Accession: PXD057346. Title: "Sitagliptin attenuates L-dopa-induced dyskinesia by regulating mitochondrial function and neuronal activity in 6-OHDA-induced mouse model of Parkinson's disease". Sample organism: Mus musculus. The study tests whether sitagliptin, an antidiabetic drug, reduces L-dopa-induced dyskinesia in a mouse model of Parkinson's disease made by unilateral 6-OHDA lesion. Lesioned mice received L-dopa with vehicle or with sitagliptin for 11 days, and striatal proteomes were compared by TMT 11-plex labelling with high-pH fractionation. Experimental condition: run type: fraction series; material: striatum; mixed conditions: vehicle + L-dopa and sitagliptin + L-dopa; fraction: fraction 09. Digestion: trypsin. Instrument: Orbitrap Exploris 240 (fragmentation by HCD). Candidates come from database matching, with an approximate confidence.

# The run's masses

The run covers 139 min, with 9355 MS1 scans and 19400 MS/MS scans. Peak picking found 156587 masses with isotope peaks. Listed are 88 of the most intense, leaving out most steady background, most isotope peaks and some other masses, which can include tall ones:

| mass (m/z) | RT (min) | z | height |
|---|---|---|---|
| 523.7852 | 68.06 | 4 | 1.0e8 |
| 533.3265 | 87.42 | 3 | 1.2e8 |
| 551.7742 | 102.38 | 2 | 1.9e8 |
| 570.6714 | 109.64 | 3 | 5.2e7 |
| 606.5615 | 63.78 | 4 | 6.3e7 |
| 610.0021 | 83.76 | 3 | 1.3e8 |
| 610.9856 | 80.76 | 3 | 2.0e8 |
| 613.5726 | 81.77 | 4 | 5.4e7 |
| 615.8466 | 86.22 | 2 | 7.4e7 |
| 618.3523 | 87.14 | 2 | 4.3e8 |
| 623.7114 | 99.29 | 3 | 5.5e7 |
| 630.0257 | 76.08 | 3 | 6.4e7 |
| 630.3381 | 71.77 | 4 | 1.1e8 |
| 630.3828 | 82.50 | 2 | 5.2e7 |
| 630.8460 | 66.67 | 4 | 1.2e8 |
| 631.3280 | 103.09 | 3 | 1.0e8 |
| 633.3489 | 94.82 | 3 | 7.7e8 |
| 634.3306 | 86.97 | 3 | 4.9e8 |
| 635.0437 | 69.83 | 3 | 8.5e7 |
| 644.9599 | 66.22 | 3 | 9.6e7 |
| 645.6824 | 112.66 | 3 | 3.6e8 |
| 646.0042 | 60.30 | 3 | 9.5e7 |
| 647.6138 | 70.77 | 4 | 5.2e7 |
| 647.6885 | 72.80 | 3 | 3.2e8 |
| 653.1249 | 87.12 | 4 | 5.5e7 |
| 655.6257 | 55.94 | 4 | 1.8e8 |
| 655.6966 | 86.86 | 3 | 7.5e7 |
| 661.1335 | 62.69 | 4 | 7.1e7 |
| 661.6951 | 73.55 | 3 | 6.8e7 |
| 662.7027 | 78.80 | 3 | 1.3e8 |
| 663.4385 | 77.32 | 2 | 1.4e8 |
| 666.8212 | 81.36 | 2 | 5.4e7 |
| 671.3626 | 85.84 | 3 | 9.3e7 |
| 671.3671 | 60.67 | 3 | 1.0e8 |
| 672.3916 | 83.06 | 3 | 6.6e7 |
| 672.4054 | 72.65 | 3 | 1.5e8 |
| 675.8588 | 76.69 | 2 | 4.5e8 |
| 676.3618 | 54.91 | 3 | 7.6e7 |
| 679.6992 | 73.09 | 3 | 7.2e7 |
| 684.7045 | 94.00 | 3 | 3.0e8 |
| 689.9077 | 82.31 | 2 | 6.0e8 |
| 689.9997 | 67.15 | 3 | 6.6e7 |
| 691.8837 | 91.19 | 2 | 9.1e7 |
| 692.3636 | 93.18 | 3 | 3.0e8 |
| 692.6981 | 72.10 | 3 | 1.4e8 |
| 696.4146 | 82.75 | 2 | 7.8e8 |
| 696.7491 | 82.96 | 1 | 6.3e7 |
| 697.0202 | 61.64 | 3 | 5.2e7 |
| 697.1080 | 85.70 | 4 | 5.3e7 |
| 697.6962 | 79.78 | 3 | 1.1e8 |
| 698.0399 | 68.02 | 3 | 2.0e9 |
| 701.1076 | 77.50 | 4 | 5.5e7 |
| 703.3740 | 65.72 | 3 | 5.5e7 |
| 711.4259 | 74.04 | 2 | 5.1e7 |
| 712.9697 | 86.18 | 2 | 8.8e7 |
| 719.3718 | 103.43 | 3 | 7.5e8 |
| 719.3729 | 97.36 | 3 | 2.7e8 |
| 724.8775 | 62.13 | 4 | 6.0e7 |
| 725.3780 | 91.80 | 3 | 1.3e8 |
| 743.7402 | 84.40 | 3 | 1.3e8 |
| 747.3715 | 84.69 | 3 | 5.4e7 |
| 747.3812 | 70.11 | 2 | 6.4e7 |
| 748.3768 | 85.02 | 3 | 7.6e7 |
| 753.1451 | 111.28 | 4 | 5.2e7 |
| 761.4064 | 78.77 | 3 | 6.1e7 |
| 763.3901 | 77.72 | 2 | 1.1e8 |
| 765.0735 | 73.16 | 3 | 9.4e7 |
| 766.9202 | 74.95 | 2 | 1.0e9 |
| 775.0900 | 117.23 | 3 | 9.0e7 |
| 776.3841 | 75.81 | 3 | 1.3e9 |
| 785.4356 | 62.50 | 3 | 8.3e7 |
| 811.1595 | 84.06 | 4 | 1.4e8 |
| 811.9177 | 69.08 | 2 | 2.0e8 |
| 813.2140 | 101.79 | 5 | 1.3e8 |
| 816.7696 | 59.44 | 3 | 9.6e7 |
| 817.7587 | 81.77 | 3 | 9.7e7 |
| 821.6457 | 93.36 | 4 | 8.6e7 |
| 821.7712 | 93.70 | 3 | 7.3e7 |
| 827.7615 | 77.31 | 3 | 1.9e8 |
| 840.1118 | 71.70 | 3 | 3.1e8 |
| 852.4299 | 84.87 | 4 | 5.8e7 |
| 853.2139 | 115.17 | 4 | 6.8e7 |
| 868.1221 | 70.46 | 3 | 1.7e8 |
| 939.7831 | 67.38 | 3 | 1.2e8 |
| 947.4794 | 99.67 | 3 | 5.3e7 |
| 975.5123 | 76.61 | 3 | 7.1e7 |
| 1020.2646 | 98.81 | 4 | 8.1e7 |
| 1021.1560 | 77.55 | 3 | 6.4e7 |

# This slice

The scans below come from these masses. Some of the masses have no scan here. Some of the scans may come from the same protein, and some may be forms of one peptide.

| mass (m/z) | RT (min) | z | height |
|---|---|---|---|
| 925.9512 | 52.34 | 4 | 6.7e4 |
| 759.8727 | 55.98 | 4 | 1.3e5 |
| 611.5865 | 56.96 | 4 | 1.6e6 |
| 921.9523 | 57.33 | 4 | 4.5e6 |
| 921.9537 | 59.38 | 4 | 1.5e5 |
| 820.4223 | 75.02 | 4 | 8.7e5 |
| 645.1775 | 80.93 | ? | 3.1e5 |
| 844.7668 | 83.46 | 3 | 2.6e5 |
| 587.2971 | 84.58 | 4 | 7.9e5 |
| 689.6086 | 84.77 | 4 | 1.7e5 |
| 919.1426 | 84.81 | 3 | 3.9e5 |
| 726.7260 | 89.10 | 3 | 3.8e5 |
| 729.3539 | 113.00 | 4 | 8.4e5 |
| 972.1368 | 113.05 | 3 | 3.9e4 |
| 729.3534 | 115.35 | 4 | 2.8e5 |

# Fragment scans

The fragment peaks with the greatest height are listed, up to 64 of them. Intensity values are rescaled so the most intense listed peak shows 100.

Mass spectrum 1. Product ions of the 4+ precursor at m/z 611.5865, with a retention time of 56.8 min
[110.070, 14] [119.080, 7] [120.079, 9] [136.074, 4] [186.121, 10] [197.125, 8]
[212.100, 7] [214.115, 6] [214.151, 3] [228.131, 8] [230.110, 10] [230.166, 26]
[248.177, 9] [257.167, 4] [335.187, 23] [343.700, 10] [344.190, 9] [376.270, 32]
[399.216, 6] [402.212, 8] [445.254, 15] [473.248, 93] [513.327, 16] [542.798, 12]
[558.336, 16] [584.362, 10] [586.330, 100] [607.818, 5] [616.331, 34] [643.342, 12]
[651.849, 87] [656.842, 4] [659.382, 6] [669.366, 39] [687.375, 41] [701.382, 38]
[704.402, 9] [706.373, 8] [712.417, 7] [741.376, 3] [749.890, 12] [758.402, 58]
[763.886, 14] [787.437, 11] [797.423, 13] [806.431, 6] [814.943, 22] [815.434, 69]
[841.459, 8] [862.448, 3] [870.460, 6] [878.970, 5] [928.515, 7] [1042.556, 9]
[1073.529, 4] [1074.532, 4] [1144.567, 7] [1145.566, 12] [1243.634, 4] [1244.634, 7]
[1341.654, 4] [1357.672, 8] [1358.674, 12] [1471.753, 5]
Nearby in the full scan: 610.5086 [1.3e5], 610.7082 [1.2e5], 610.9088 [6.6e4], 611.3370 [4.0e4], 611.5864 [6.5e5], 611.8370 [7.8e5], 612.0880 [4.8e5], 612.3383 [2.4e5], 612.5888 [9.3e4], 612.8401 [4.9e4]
Sequence: (tmt)-DGALTQLNVAFSREQAHK(tmt) (very strong, 99%)
Peak assignments: 586.33 is b4, 473.25 is b3, 651.85 is y9++, 815.43 is b6, 758.40 is y11++, 687.38 is b5, 669.37 is b5-H2O, 701.38 is y10++, 616.33 is y8++, 376.27 is y1, 230.17 is whole tag, 814.94 is y12++, 558.34 is a4, 513.33 is y2, 445.25 is a3, 110.07 is immonium H, 797.42 is b6-H2O, 542.80 is y7++, 749.89 is y11-NH3++, 787.44 is a6, 584.36 is y3, 186.12 is int. NV-CO, 230.11 is int. TQ, 120.08 is immonium F, 1042.56 is b8, 402.21 is b2, 228.13 is int. LN, 841.46 is y5, 928.52 is b7, 212.10 is int. TQ-H2O, 712.42 is y4, 659.38 is a5, 870.46 is y13-NH3++, 806.43 is y12-NH3++, 214.12 is int. NV, 878.97 is y13++, 607.82 is y8-NH3++, 257.17 is y2++

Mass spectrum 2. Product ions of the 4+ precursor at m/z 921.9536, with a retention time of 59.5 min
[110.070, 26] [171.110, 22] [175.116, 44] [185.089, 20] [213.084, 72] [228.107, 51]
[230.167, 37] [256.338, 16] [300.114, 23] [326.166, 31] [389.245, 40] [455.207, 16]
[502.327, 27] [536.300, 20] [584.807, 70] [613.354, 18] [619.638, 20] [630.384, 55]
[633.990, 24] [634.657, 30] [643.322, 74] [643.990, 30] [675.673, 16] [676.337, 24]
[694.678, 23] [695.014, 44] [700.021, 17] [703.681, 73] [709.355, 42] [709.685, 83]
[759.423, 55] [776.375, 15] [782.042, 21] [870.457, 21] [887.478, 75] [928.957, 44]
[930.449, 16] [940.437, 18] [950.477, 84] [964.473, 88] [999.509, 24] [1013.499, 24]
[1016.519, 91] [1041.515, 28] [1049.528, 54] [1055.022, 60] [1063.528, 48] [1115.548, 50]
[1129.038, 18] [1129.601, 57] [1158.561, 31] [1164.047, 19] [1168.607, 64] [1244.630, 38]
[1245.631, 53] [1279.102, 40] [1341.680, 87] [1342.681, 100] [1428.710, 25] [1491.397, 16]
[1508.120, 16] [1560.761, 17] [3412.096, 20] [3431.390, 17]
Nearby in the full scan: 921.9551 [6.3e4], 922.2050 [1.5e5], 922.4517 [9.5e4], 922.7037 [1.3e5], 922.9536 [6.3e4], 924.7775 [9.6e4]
Sequence: (tmt)-SK(tmt)YSEDSRETTGGAPTMSPDLEQEQLTIR (very strong, 99%)
Peak assignments: 1342.68 is y11 isotope, 1016.52 is y8, 964.47 is b14++, 1341.68 is y11, 709.69 is b16+++ isotope, 887.48 is y7, 643.32 is b14+++, 213.08 is int. PD, 584.81 is b6++, 1168.61 is b6, 1055.02 is b16-NH3++, 1129.60 is y9, 759.42 is y6, 630.38 is y5, 1245.63 is y10 isotope, 1063.53 is b16++, 175.12 is y1, 928.96 is b13++, 709.36 is b16+++, 389.25 is y3, 1244.63 is y10, 230.17 is whole tag, 326.17 is int. PDL, 502.33 is y4, 1428.71 is y12, 300.11 is int. SPD, 782.04 is b18+++, 870.46 is y7-NH3, 619.64 is b13+++, 185.09 is int. SP, 1164.05 is b18-NH3++, 1129.04 is b17++, 613.35 is y5-NH3, 455.21 is int. PDLE, 675.67 is b15+++

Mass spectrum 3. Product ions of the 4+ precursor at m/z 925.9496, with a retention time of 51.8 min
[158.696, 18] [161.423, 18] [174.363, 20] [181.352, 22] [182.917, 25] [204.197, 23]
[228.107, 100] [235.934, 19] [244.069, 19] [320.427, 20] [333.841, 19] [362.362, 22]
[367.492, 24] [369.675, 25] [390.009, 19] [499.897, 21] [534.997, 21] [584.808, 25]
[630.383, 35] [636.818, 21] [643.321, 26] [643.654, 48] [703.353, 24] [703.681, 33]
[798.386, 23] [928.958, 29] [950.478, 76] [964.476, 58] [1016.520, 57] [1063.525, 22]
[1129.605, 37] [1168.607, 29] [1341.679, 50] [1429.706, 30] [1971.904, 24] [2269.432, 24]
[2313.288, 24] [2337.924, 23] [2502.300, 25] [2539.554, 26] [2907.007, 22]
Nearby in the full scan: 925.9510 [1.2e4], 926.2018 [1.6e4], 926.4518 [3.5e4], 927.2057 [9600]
Compared with scan 2, the neutral mass is about 15.98 Da heavier. Shared peaks include that scan's b13++, b14++, b14+++, b16++, y5, y8, y9 and y11.
Sequence: (tmt)-SK(tmt)YSEDSRETTGGAPTM(ox)SPDLEQEQLTIR (strong, 90%)
Peak assignments: 964.48 is b14++, 1016.52 is y8, 1341.68 is y11, 643.65 is b14+++ isotope, 1129.61 is y9, 630.38 is y5, 1168.61 is b6, 928.96 is b13++, 643.32 is b14+++, 584.81 is b6++, 1063.53 is b16++

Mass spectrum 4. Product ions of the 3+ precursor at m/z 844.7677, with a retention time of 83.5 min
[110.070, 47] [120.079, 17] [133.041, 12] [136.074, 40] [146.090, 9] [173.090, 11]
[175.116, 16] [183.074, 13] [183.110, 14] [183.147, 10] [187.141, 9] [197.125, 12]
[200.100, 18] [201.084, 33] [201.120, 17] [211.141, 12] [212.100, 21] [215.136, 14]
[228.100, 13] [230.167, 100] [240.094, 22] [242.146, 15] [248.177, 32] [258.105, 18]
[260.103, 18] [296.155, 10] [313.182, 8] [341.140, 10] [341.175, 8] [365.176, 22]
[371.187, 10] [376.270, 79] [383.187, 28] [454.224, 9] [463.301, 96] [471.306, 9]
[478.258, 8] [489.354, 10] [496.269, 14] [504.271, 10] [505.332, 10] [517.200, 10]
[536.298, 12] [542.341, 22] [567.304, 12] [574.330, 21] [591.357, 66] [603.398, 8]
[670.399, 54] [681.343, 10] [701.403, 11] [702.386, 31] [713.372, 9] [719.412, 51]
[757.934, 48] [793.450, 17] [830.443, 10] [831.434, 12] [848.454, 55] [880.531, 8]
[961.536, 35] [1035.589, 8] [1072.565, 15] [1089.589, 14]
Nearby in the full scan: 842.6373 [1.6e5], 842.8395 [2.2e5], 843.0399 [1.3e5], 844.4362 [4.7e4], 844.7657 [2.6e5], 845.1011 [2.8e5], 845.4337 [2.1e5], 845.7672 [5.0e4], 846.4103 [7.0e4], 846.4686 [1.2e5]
Sequence: EALSLAQMQEQTLQLEQQSK(tmt) (strong, 90%)
Peak assignments: 230.17 is whole tag, 463.30 is y2, 376.27 is y1, 591.36 is y3, 848.45 is y5, 719.41 is y4, 961.54 is y6, 201.08 is b2, 702.39 is y4-NH3, 383.19 is b4-H2O, 240.09 is int. QE-H2O, 574.33 is y3-NH3, 200.10 is int. AQ, 258.11 is int. QE, 260.10 is int. QM, 201.12 is int. LS, 242.15 is int. LQ, 1072.57 is y7-NH3, 183.11 is int. LS-H2O, 1089.59 is y7, 496.27 is b5-H2O, 215.14 is int. TL, 183.07 is b2-H2O, 567.30 is b6-H2O, 536.30 is y7-H2O++, 831.43 is y5-NH3, 197.13 is int. TL-H2O, 173.09 is a2, 701.40 is y4-H2O, 371.19 is int. QLE, 830.44 is y5-H2O, 296.16 is b3-H2O, 517.20 is int. QMQE, 187.14 is int. TL-CO, 713.37 is b7, 313.18 is int. LAQ

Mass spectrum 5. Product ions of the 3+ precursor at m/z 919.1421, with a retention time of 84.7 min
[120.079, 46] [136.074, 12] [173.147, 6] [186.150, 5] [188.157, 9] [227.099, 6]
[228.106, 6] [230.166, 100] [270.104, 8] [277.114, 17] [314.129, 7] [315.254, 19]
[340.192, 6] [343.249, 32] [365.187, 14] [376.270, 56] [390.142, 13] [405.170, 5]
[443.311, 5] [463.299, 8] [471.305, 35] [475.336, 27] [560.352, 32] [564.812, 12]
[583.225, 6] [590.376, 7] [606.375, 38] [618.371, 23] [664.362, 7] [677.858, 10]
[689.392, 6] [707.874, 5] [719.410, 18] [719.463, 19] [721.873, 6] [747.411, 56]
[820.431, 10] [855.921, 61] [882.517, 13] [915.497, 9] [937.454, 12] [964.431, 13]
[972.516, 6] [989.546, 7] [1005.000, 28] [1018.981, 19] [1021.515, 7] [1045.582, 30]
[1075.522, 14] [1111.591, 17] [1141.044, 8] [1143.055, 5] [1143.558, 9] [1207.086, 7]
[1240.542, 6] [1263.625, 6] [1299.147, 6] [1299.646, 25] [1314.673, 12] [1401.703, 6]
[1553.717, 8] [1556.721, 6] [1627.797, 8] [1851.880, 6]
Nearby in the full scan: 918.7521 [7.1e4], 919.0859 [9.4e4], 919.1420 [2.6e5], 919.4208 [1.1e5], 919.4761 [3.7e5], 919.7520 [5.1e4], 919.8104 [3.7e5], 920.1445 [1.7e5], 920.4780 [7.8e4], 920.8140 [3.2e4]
Sequence: (tmt)-LQFEPAGRPESPGDYYLMVK(tmt) (very strong, 99%)
Peak assignments: 230.17 is whole tag, 855.92 is b14++, 376.27 is y1, 747.41 is b4, 120.08 is immonium F, 606.38 is y3, 471.31 is b2, 343.25 is b1, 1045.58 is y6, 1005.00 is y16++, 475.34 is y2, 618.37 is b3, 719.46 is y4, 1018.98 is b16++, 315.25 is a1, 1111.59 is b8-NH3, 277.11 is int. FE, 1075.52 is b17++, 882.52 is y5, 136.07 is immonium Y, 564.81 is b8++, 937.45 is b15++, 1314.67 is y9, 677.86 is b10++, 915.50 is b6, 1143.56 is y18++ isotope, 1141.04 is b18++, 270.10 is int. PGD, 1627.80 is y12, 590.38 is a3, 314.13 is int. PES, 1207.09 is y19++, 583.23 is int. PESPGD, 1401.70 is y10, 972.52 is b7, 227.10 is int. EP, 405.17 is int. QFE, 443.31 is a2, 1143.06 is y18++

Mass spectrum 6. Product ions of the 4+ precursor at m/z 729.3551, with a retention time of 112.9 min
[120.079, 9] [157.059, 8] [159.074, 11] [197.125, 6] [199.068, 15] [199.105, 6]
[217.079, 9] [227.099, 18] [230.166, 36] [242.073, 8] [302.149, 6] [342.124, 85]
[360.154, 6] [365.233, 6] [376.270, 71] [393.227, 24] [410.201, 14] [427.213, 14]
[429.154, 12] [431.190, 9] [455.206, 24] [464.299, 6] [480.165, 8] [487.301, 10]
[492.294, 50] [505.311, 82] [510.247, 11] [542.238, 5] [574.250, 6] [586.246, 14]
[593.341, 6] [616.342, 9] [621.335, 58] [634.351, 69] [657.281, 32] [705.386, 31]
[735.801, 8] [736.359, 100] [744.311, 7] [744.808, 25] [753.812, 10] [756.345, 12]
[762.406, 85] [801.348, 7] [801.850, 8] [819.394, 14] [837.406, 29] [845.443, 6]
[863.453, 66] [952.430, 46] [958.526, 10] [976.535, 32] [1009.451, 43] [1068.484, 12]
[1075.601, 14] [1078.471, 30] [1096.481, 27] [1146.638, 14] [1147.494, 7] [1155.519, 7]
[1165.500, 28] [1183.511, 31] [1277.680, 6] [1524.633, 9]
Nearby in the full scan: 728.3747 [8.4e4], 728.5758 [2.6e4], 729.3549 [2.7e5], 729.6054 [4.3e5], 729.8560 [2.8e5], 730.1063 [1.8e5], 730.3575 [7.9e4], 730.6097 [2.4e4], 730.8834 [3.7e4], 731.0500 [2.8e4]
Sequence: (tmt)-YVEDTDGSSPEDLMAVLTGAEEK(tmt) (very strong, 99%)
Peak assignments: 736.36 is b4, 762.41 is y5, 342.12 is int. PED, 505.31 is y2, 376.27 is y1, 634.35 is y3, 863.45 is y6, 621.34 is b3, 492.29 is b2, 952.43 is b6, 1009.45 is b7, 230.17 is whole tag, 657.28 is int. PEDLMA, 976.54 is y7, 1183.51 is b9, 705.39 is y4, 1078.47 is b8-H2O, 837.41 is b5, 1165.50 is b9-H2O, 1096.48 is b8, 393.23 is b1, 455.21 is int. PEDL, 227.10 is int. PE, 199.07 is int. DT-H2O, 819.39 is b5-H2O, 586.25 is int. PEDLM, 1075.60 is y8, 1146.64 is y9, 1068.48 is a8, 429.15 is int. SPED, 159.07 is int. TG, 958.53 is y7-H2O, 487.30 is y2-H2O, 217.08 is int. DT, 1524.63 is b12, 431.19 is int. DLMA, 616.34 is y3-H2O, 1155.52 is a9, 1277.68 is y10, 845.44 is y6-H2O, 365.23 is a1, 199.11 is int. PE-CO, 464.30 is a2, 360.15 is int. DLM, 593.34 is a3, 302.15 is int. MAV

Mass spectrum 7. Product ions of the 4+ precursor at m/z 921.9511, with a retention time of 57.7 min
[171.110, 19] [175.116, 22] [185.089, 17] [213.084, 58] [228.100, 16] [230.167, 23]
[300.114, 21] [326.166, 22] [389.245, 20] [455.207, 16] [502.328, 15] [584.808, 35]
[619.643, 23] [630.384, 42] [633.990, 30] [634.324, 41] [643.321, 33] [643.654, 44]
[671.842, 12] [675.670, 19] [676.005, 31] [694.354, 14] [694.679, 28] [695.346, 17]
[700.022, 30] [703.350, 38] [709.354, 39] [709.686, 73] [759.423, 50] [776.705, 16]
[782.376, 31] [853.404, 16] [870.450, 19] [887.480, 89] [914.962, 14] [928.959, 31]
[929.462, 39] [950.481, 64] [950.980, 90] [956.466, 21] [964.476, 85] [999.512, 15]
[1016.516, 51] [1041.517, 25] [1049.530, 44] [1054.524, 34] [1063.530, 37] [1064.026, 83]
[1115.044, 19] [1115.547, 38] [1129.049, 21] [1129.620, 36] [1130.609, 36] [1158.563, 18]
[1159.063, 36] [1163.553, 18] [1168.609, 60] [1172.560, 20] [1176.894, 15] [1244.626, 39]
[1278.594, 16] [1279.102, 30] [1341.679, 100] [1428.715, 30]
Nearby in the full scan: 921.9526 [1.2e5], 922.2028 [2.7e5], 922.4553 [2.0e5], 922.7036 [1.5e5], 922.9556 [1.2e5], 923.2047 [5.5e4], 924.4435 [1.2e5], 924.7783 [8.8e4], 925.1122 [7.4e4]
The same precursor as scan 2, but 2 min earlier. The peaks in common include scan 2's y4, y5, y6, y7, y8, y10, y11 and y12.
Sequence: (tmt)-SK(tmt)YSEDSRETTGGAPTMSPDLEQEQLTIR (very strong, 99%)
Peak assignments: 1341.68 is y11, 887.48 is y7, 964.48 is b14++, 1064.03 is b16++ isotope, 709.69 is b16+++ isotope, 1168.61 is b6, 213.08 is int. PD, 1016.52 is y8, 759.42 is y6, 643.65 is b14+++ isotope, 630.38 is y5, 929.46 is b13++ isotope, 1244.63 is y10, 709.35 is b16+++, 1063.53 is b16++, 584.81 is b6++, 1054.52 is b16-H2O++, 643.32 is b14+++, 928.96 is b13++, 676.01 is b15+++ isotope, 1279.10 is b20++ isotope, 1428.72 is y12, 230.17 is whole tag, 619.64 is b13+++, 175.12 is y1, 326.17 is int. PDL, 1129.05 is b17++, 300.11 is int. SPD, 389.25 is y3, 1172.56 is b18++, 870.45 is y7-NH3, 675.67 is b15+++, 1163.55 is b18-H2O++, 185.09 is int. SP, 1278.59 is b20++, 455.21 is int. PDLE, 502.33 is y4

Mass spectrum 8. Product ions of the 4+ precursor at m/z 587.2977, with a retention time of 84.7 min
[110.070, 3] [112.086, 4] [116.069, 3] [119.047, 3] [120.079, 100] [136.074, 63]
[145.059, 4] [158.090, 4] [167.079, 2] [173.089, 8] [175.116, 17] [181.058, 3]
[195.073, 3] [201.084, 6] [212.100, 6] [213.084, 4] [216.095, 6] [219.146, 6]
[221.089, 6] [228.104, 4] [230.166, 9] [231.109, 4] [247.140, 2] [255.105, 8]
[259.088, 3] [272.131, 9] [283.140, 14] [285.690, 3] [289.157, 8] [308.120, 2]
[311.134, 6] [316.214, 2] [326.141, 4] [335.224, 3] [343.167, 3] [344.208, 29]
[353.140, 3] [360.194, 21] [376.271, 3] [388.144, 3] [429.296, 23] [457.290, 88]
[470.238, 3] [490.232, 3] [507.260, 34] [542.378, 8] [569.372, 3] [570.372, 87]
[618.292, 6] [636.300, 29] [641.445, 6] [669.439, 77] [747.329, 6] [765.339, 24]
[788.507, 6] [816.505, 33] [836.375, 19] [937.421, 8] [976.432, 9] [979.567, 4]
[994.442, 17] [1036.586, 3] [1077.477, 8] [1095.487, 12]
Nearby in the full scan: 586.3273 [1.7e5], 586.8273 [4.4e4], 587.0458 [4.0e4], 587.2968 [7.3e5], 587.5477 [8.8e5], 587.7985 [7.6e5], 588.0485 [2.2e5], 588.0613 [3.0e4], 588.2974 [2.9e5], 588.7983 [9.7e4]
Sequence: (tmt)-NIIVFYGSQTGTAEEFANR (very strong, 99%)
Peak assignments: 120.08 is immonium F, 457.29 is b2, 570.37 is b3, 669.44 is b4, 136.07 is immonium Y, 507.26 is y4, 816.51 is b5, 344.21 is b1, 636.30 is y5, 765.34 is y6, 429.30 is a2, 360.19 is y3, 836.38 is y7, 994.44 is y9, 175.12 is y1, 283.14 is int. FY-CO, 1095.49 is y10, 230.17 is whole tag, 272.13 is y2-NH3, 976.43 is y9-H2O, 937.42 is y8, 1077.48 is y10-H2O, 289.16 is y2, 542.38 is a3, 173.09 is int. TA, 747.33 is y6-H2O, 219.15 is int. VF-CO, 216.10 is int. SQ, 618.29 is y5-H2O, 641.45 is a4, 201.08 is int. AE, 221.09 is int. YG, 788.51 is a5, 311.13 is int. FY, 979.57 is b6, 158.09 is y1-NH3, 112.09 is immonium R-NH3, 145.06 is int. GS, 1036.59 is b7, 490.23 is y4-NH3, 259.09 is int. EE, 343.17 is y3-NH3, 316.21 is a1, 247.14 is int. VF, 308.12 is int. YGS

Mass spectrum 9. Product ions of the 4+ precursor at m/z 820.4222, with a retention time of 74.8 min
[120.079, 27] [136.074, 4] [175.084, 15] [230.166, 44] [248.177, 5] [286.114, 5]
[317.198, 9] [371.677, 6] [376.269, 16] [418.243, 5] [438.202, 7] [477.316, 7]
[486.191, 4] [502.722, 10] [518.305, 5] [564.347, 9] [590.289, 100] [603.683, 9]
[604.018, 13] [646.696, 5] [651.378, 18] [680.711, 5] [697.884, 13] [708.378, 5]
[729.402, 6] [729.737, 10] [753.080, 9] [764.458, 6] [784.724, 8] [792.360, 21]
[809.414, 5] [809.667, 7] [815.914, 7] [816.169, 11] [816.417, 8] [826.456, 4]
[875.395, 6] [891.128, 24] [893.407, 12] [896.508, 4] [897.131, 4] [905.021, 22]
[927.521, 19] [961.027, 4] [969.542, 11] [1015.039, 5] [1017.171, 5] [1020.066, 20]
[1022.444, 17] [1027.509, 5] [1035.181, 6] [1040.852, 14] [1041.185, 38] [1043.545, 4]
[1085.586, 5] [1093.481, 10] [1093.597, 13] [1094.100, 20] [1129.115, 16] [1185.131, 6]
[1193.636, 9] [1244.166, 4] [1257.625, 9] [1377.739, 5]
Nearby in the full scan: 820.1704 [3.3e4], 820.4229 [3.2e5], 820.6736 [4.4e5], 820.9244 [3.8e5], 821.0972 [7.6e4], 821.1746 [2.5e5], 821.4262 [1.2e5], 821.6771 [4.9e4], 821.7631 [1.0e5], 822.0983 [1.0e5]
Sequence: (tmt)-STGDW(ox)TEAFTEGK(tmt)PVRDYLSSTK(tmt) (strong, 90%)
Peak assignments: 590.29 is b4, 230.17 is whole tag, 120.08 is immonium F, 905.02 is y12++, 792.36 is b5, 1020.07 is y14++, 1094.10 is y15++ isotope, 927.52 is y6, 651.38 is y4, 1022.44 is b7, 376.27 is y1, 1129.12 is y16++, 1093.60 is y15++, 697.88 is y10++, 604.02 is y12+++ isotope, 893.41 is b6, 969.54 is y13++, 816.17 is parent-NH3++++, 1093.48 is b8, 729.74 is y15+++ isotope, 1193.64 is y17++, 753.08 is y16+++, 603.68 is y12+++, 564.35 is y3, 317.20 is b1, 816.42 is parent-NH3++++ isotope, 784.72 is b17+++, 815.91 is parent-H2O++++, 477.32 is y2, 764.46 is y5, 875.40 is b6-H2O, 729.40 is y15+++, 1185.13 is y17-NH3++, 418.24 is b2, 1377.74 is y10-NH3, 646.70 is y13+++, 136.07 is immonium Y, 1244.17 is y18++, 897.13 is y19+++, 896.51 is y12-NH3++, 961.03 is y13-NH3++

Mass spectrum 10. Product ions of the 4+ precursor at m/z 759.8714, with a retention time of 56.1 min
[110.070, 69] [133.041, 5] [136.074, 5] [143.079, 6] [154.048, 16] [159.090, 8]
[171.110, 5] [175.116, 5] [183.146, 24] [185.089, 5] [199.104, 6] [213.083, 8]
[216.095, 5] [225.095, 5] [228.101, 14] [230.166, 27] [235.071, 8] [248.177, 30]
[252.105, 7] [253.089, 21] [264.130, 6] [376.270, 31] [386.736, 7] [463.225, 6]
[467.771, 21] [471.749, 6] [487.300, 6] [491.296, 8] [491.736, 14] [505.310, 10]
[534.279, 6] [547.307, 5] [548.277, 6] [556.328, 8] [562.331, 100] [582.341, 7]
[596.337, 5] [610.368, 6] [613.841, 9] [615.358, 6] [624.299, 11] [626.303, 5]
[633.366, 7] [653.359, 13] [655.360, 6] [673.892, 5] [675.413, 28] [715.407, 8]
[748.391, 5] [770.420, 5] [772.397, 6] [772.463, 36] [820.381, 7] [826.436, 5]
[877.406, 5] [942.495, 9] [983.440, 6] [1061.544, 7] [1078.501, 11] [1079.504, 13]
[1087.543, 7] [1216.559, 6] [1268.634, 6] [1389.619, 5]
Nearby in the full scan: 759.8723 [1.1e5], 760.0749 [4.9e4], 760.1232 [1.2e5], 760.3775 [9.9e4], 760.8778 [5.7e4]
Sequence: (tmt)-SM(ox)TSSFLSSSEIHNPDPTTPLGEK(tmt) (strong, 90%)
Peak assignments: 562.33 is y3, 110.07 is immonium H, 772.46 is y5, 376.27 is y1, 675.41 is y4, 230.17 is whole tag, 505.31 is y2, 213.08 is int. PD, 820.38 is b13++, 386.74 is y5++, 252.11 is int. HN, 199.10 is int. PT, 487.30 is y2-H2O, 983.44 is b16++, 877.41 is b14++, 1389.62 is b11, 185.09 is int. PD-CO, 171.11 is int. LG

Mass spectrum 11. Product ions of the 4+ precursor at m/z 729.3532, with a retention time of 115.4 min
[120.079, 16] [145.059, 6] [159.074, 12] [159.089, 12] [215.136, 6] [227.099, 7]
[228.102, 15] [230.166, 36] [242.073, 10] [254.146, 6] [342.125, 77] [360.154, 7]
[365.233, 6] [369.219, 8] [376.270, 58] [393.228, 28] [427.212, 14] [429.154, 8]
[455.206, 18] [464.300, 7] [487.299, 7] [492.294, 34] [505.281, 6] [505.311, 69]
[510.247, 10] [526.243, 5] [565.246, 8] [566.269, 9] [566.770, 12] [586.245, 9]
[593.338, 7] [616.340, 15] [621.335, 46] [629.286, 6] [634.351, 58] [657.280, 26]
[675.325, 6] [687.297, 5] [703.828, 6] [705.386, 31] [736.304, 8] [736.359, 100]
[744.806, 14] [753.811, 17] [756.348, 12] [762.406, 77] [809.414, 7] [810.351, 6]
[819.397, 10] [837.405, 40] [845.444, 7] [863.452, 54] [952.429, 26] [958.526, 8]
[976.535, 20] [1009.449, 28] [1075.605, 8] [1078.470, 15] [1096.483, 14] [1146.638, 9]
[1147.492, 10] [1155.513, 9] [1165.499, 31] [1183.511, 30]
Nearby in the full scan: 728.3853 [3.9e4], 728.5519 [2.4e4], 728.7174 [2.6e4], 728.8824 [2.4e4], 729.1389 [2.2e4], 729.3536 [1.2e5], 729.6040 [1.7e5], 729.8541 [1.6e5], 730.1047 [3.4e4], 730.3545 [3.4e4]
The same precursor as scan 6, but 3 min later. Recurring here: that scan's y2, y3, y4, y5, y6, y7, y8 and y9.
Sequence: (tmt)-YVEDTDGSSPEDLMAVLTGAEEK(tmt) (very strong, 99%)
Peak assignments: 736.36 is b4, 762.41 is y5, 342.13 is int. PED, 505.31 is y2, 376.27 is y1, 634.35 is y3, 863.45 is y6, 621.34 is b3, 837.41 is b5, 230.17 is whole tag, 492.29 is b2, 1165.50 is b9-H2O, 705.39 is y4, 1183.51 is b9, 1009.45 is b7, 393.23 is b1, 952.43 is b6, 657.28 is int. PEDLMA, 976.54 is y7, 455.21 is int. PEDL, 1078.47 is b8-H2O, 616.34 is y3-H2O, 1096.48 is b8, 159.07 is int. TG, 819.40 is b5-H2O, 586.25 is int. PEDLM, 1155.51 is a9, 1146.64 is y9, 958.53 is y7-H2O, 1075.61 is y8, 429.15 is int. SPED, 360.15 is int. DLM, 809.41 is a5, 227.10 is int. PE, 464.30 is a2, 845.44 is y6-H2O, 593.34 is a3, 487.30 is y2-H2O, 215.14 is int. LT, 145.06 is int. GS, 365.23 is a1

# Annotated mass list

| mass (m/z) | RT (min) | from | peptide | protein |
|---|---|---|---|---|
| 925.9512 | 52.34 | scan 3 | (tmt)-SK(tmt)YSEDSRETTGGAPTM(ox)SPDLEQEQLTIR | Rtn3 |
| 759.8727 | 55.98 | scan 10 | (tmt)-SM(ox)TSSFLSSSEIHNPDPTTPLGEK(tmt) | Rtn3 |
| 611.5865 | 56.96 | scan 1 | (tmt)-DGALTQLNVAFSREQAHK(tmt) | Por |
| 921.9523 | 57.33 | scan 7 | (tmt)-SK(tmt)YSEDSRETTGGAPTMSPDLEQEQLTIR | Rtn3 |
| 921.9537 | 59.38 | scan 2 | (tmt)-SK(tmt)YSEDSRETTGGAPTMSPDLEQEQLTIR | Rtn3 |
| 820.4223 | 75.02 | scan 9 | (tmt)-STGDW(ox)TEAFTEGK(tmt)PVRDYLSSTK(tmt) | Rtn3 |
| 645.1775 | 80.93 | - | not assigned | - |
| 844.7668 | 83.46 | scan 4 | EALSLAQMQEQTLQLEQQSK(tmt) | Atad3a |
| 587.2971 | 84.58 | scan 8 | (tmt)-NIIVFYGSQTGTAEEFANR | Por |
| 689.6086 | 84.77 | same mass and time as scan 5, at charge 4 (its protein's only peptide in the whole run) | (tmt)-LQFEPAGRPESPGDYYLMVK(tmt) | Exd2 (rests on one peptide) |
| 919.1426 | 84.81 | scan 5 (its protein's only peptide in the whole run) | (tmt)-LQFEPAGRPESPGDYYLMVK(tmt) | Exd2 (rests on one peptide) |
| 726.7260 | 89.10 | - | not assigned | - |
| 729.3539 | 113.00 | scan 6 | (tmt)-YVEDTDGSSPEDLMAVLTGAEEK(tmt) | Rtn3 |
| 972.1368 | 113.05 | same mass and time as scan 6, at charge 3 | (tmt)-YVEDTDGSSPEDLMAVLTGAEEK(tmt) | Rtn3 |
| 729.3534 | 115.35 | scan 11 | (tmt)-YVEDTDGSSPEDLMAVLTGAEEK(tmt) | Rtn3 |

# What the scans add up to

- Scans 1 and 8: 2 peptides of NADPH--cytochrome P450 reductase (Por, P37040). These scans cover residues 79-97 and 585-602 of its 678 residues.
- Scans 2, 3, 6, 7, 9, 10 and 11: 4 peptides of Reticulon-3 (Rtn3, Q9ES97). These scans cover residues 82-105, 387-409, 589-611 and 656-684 of its 964 residues.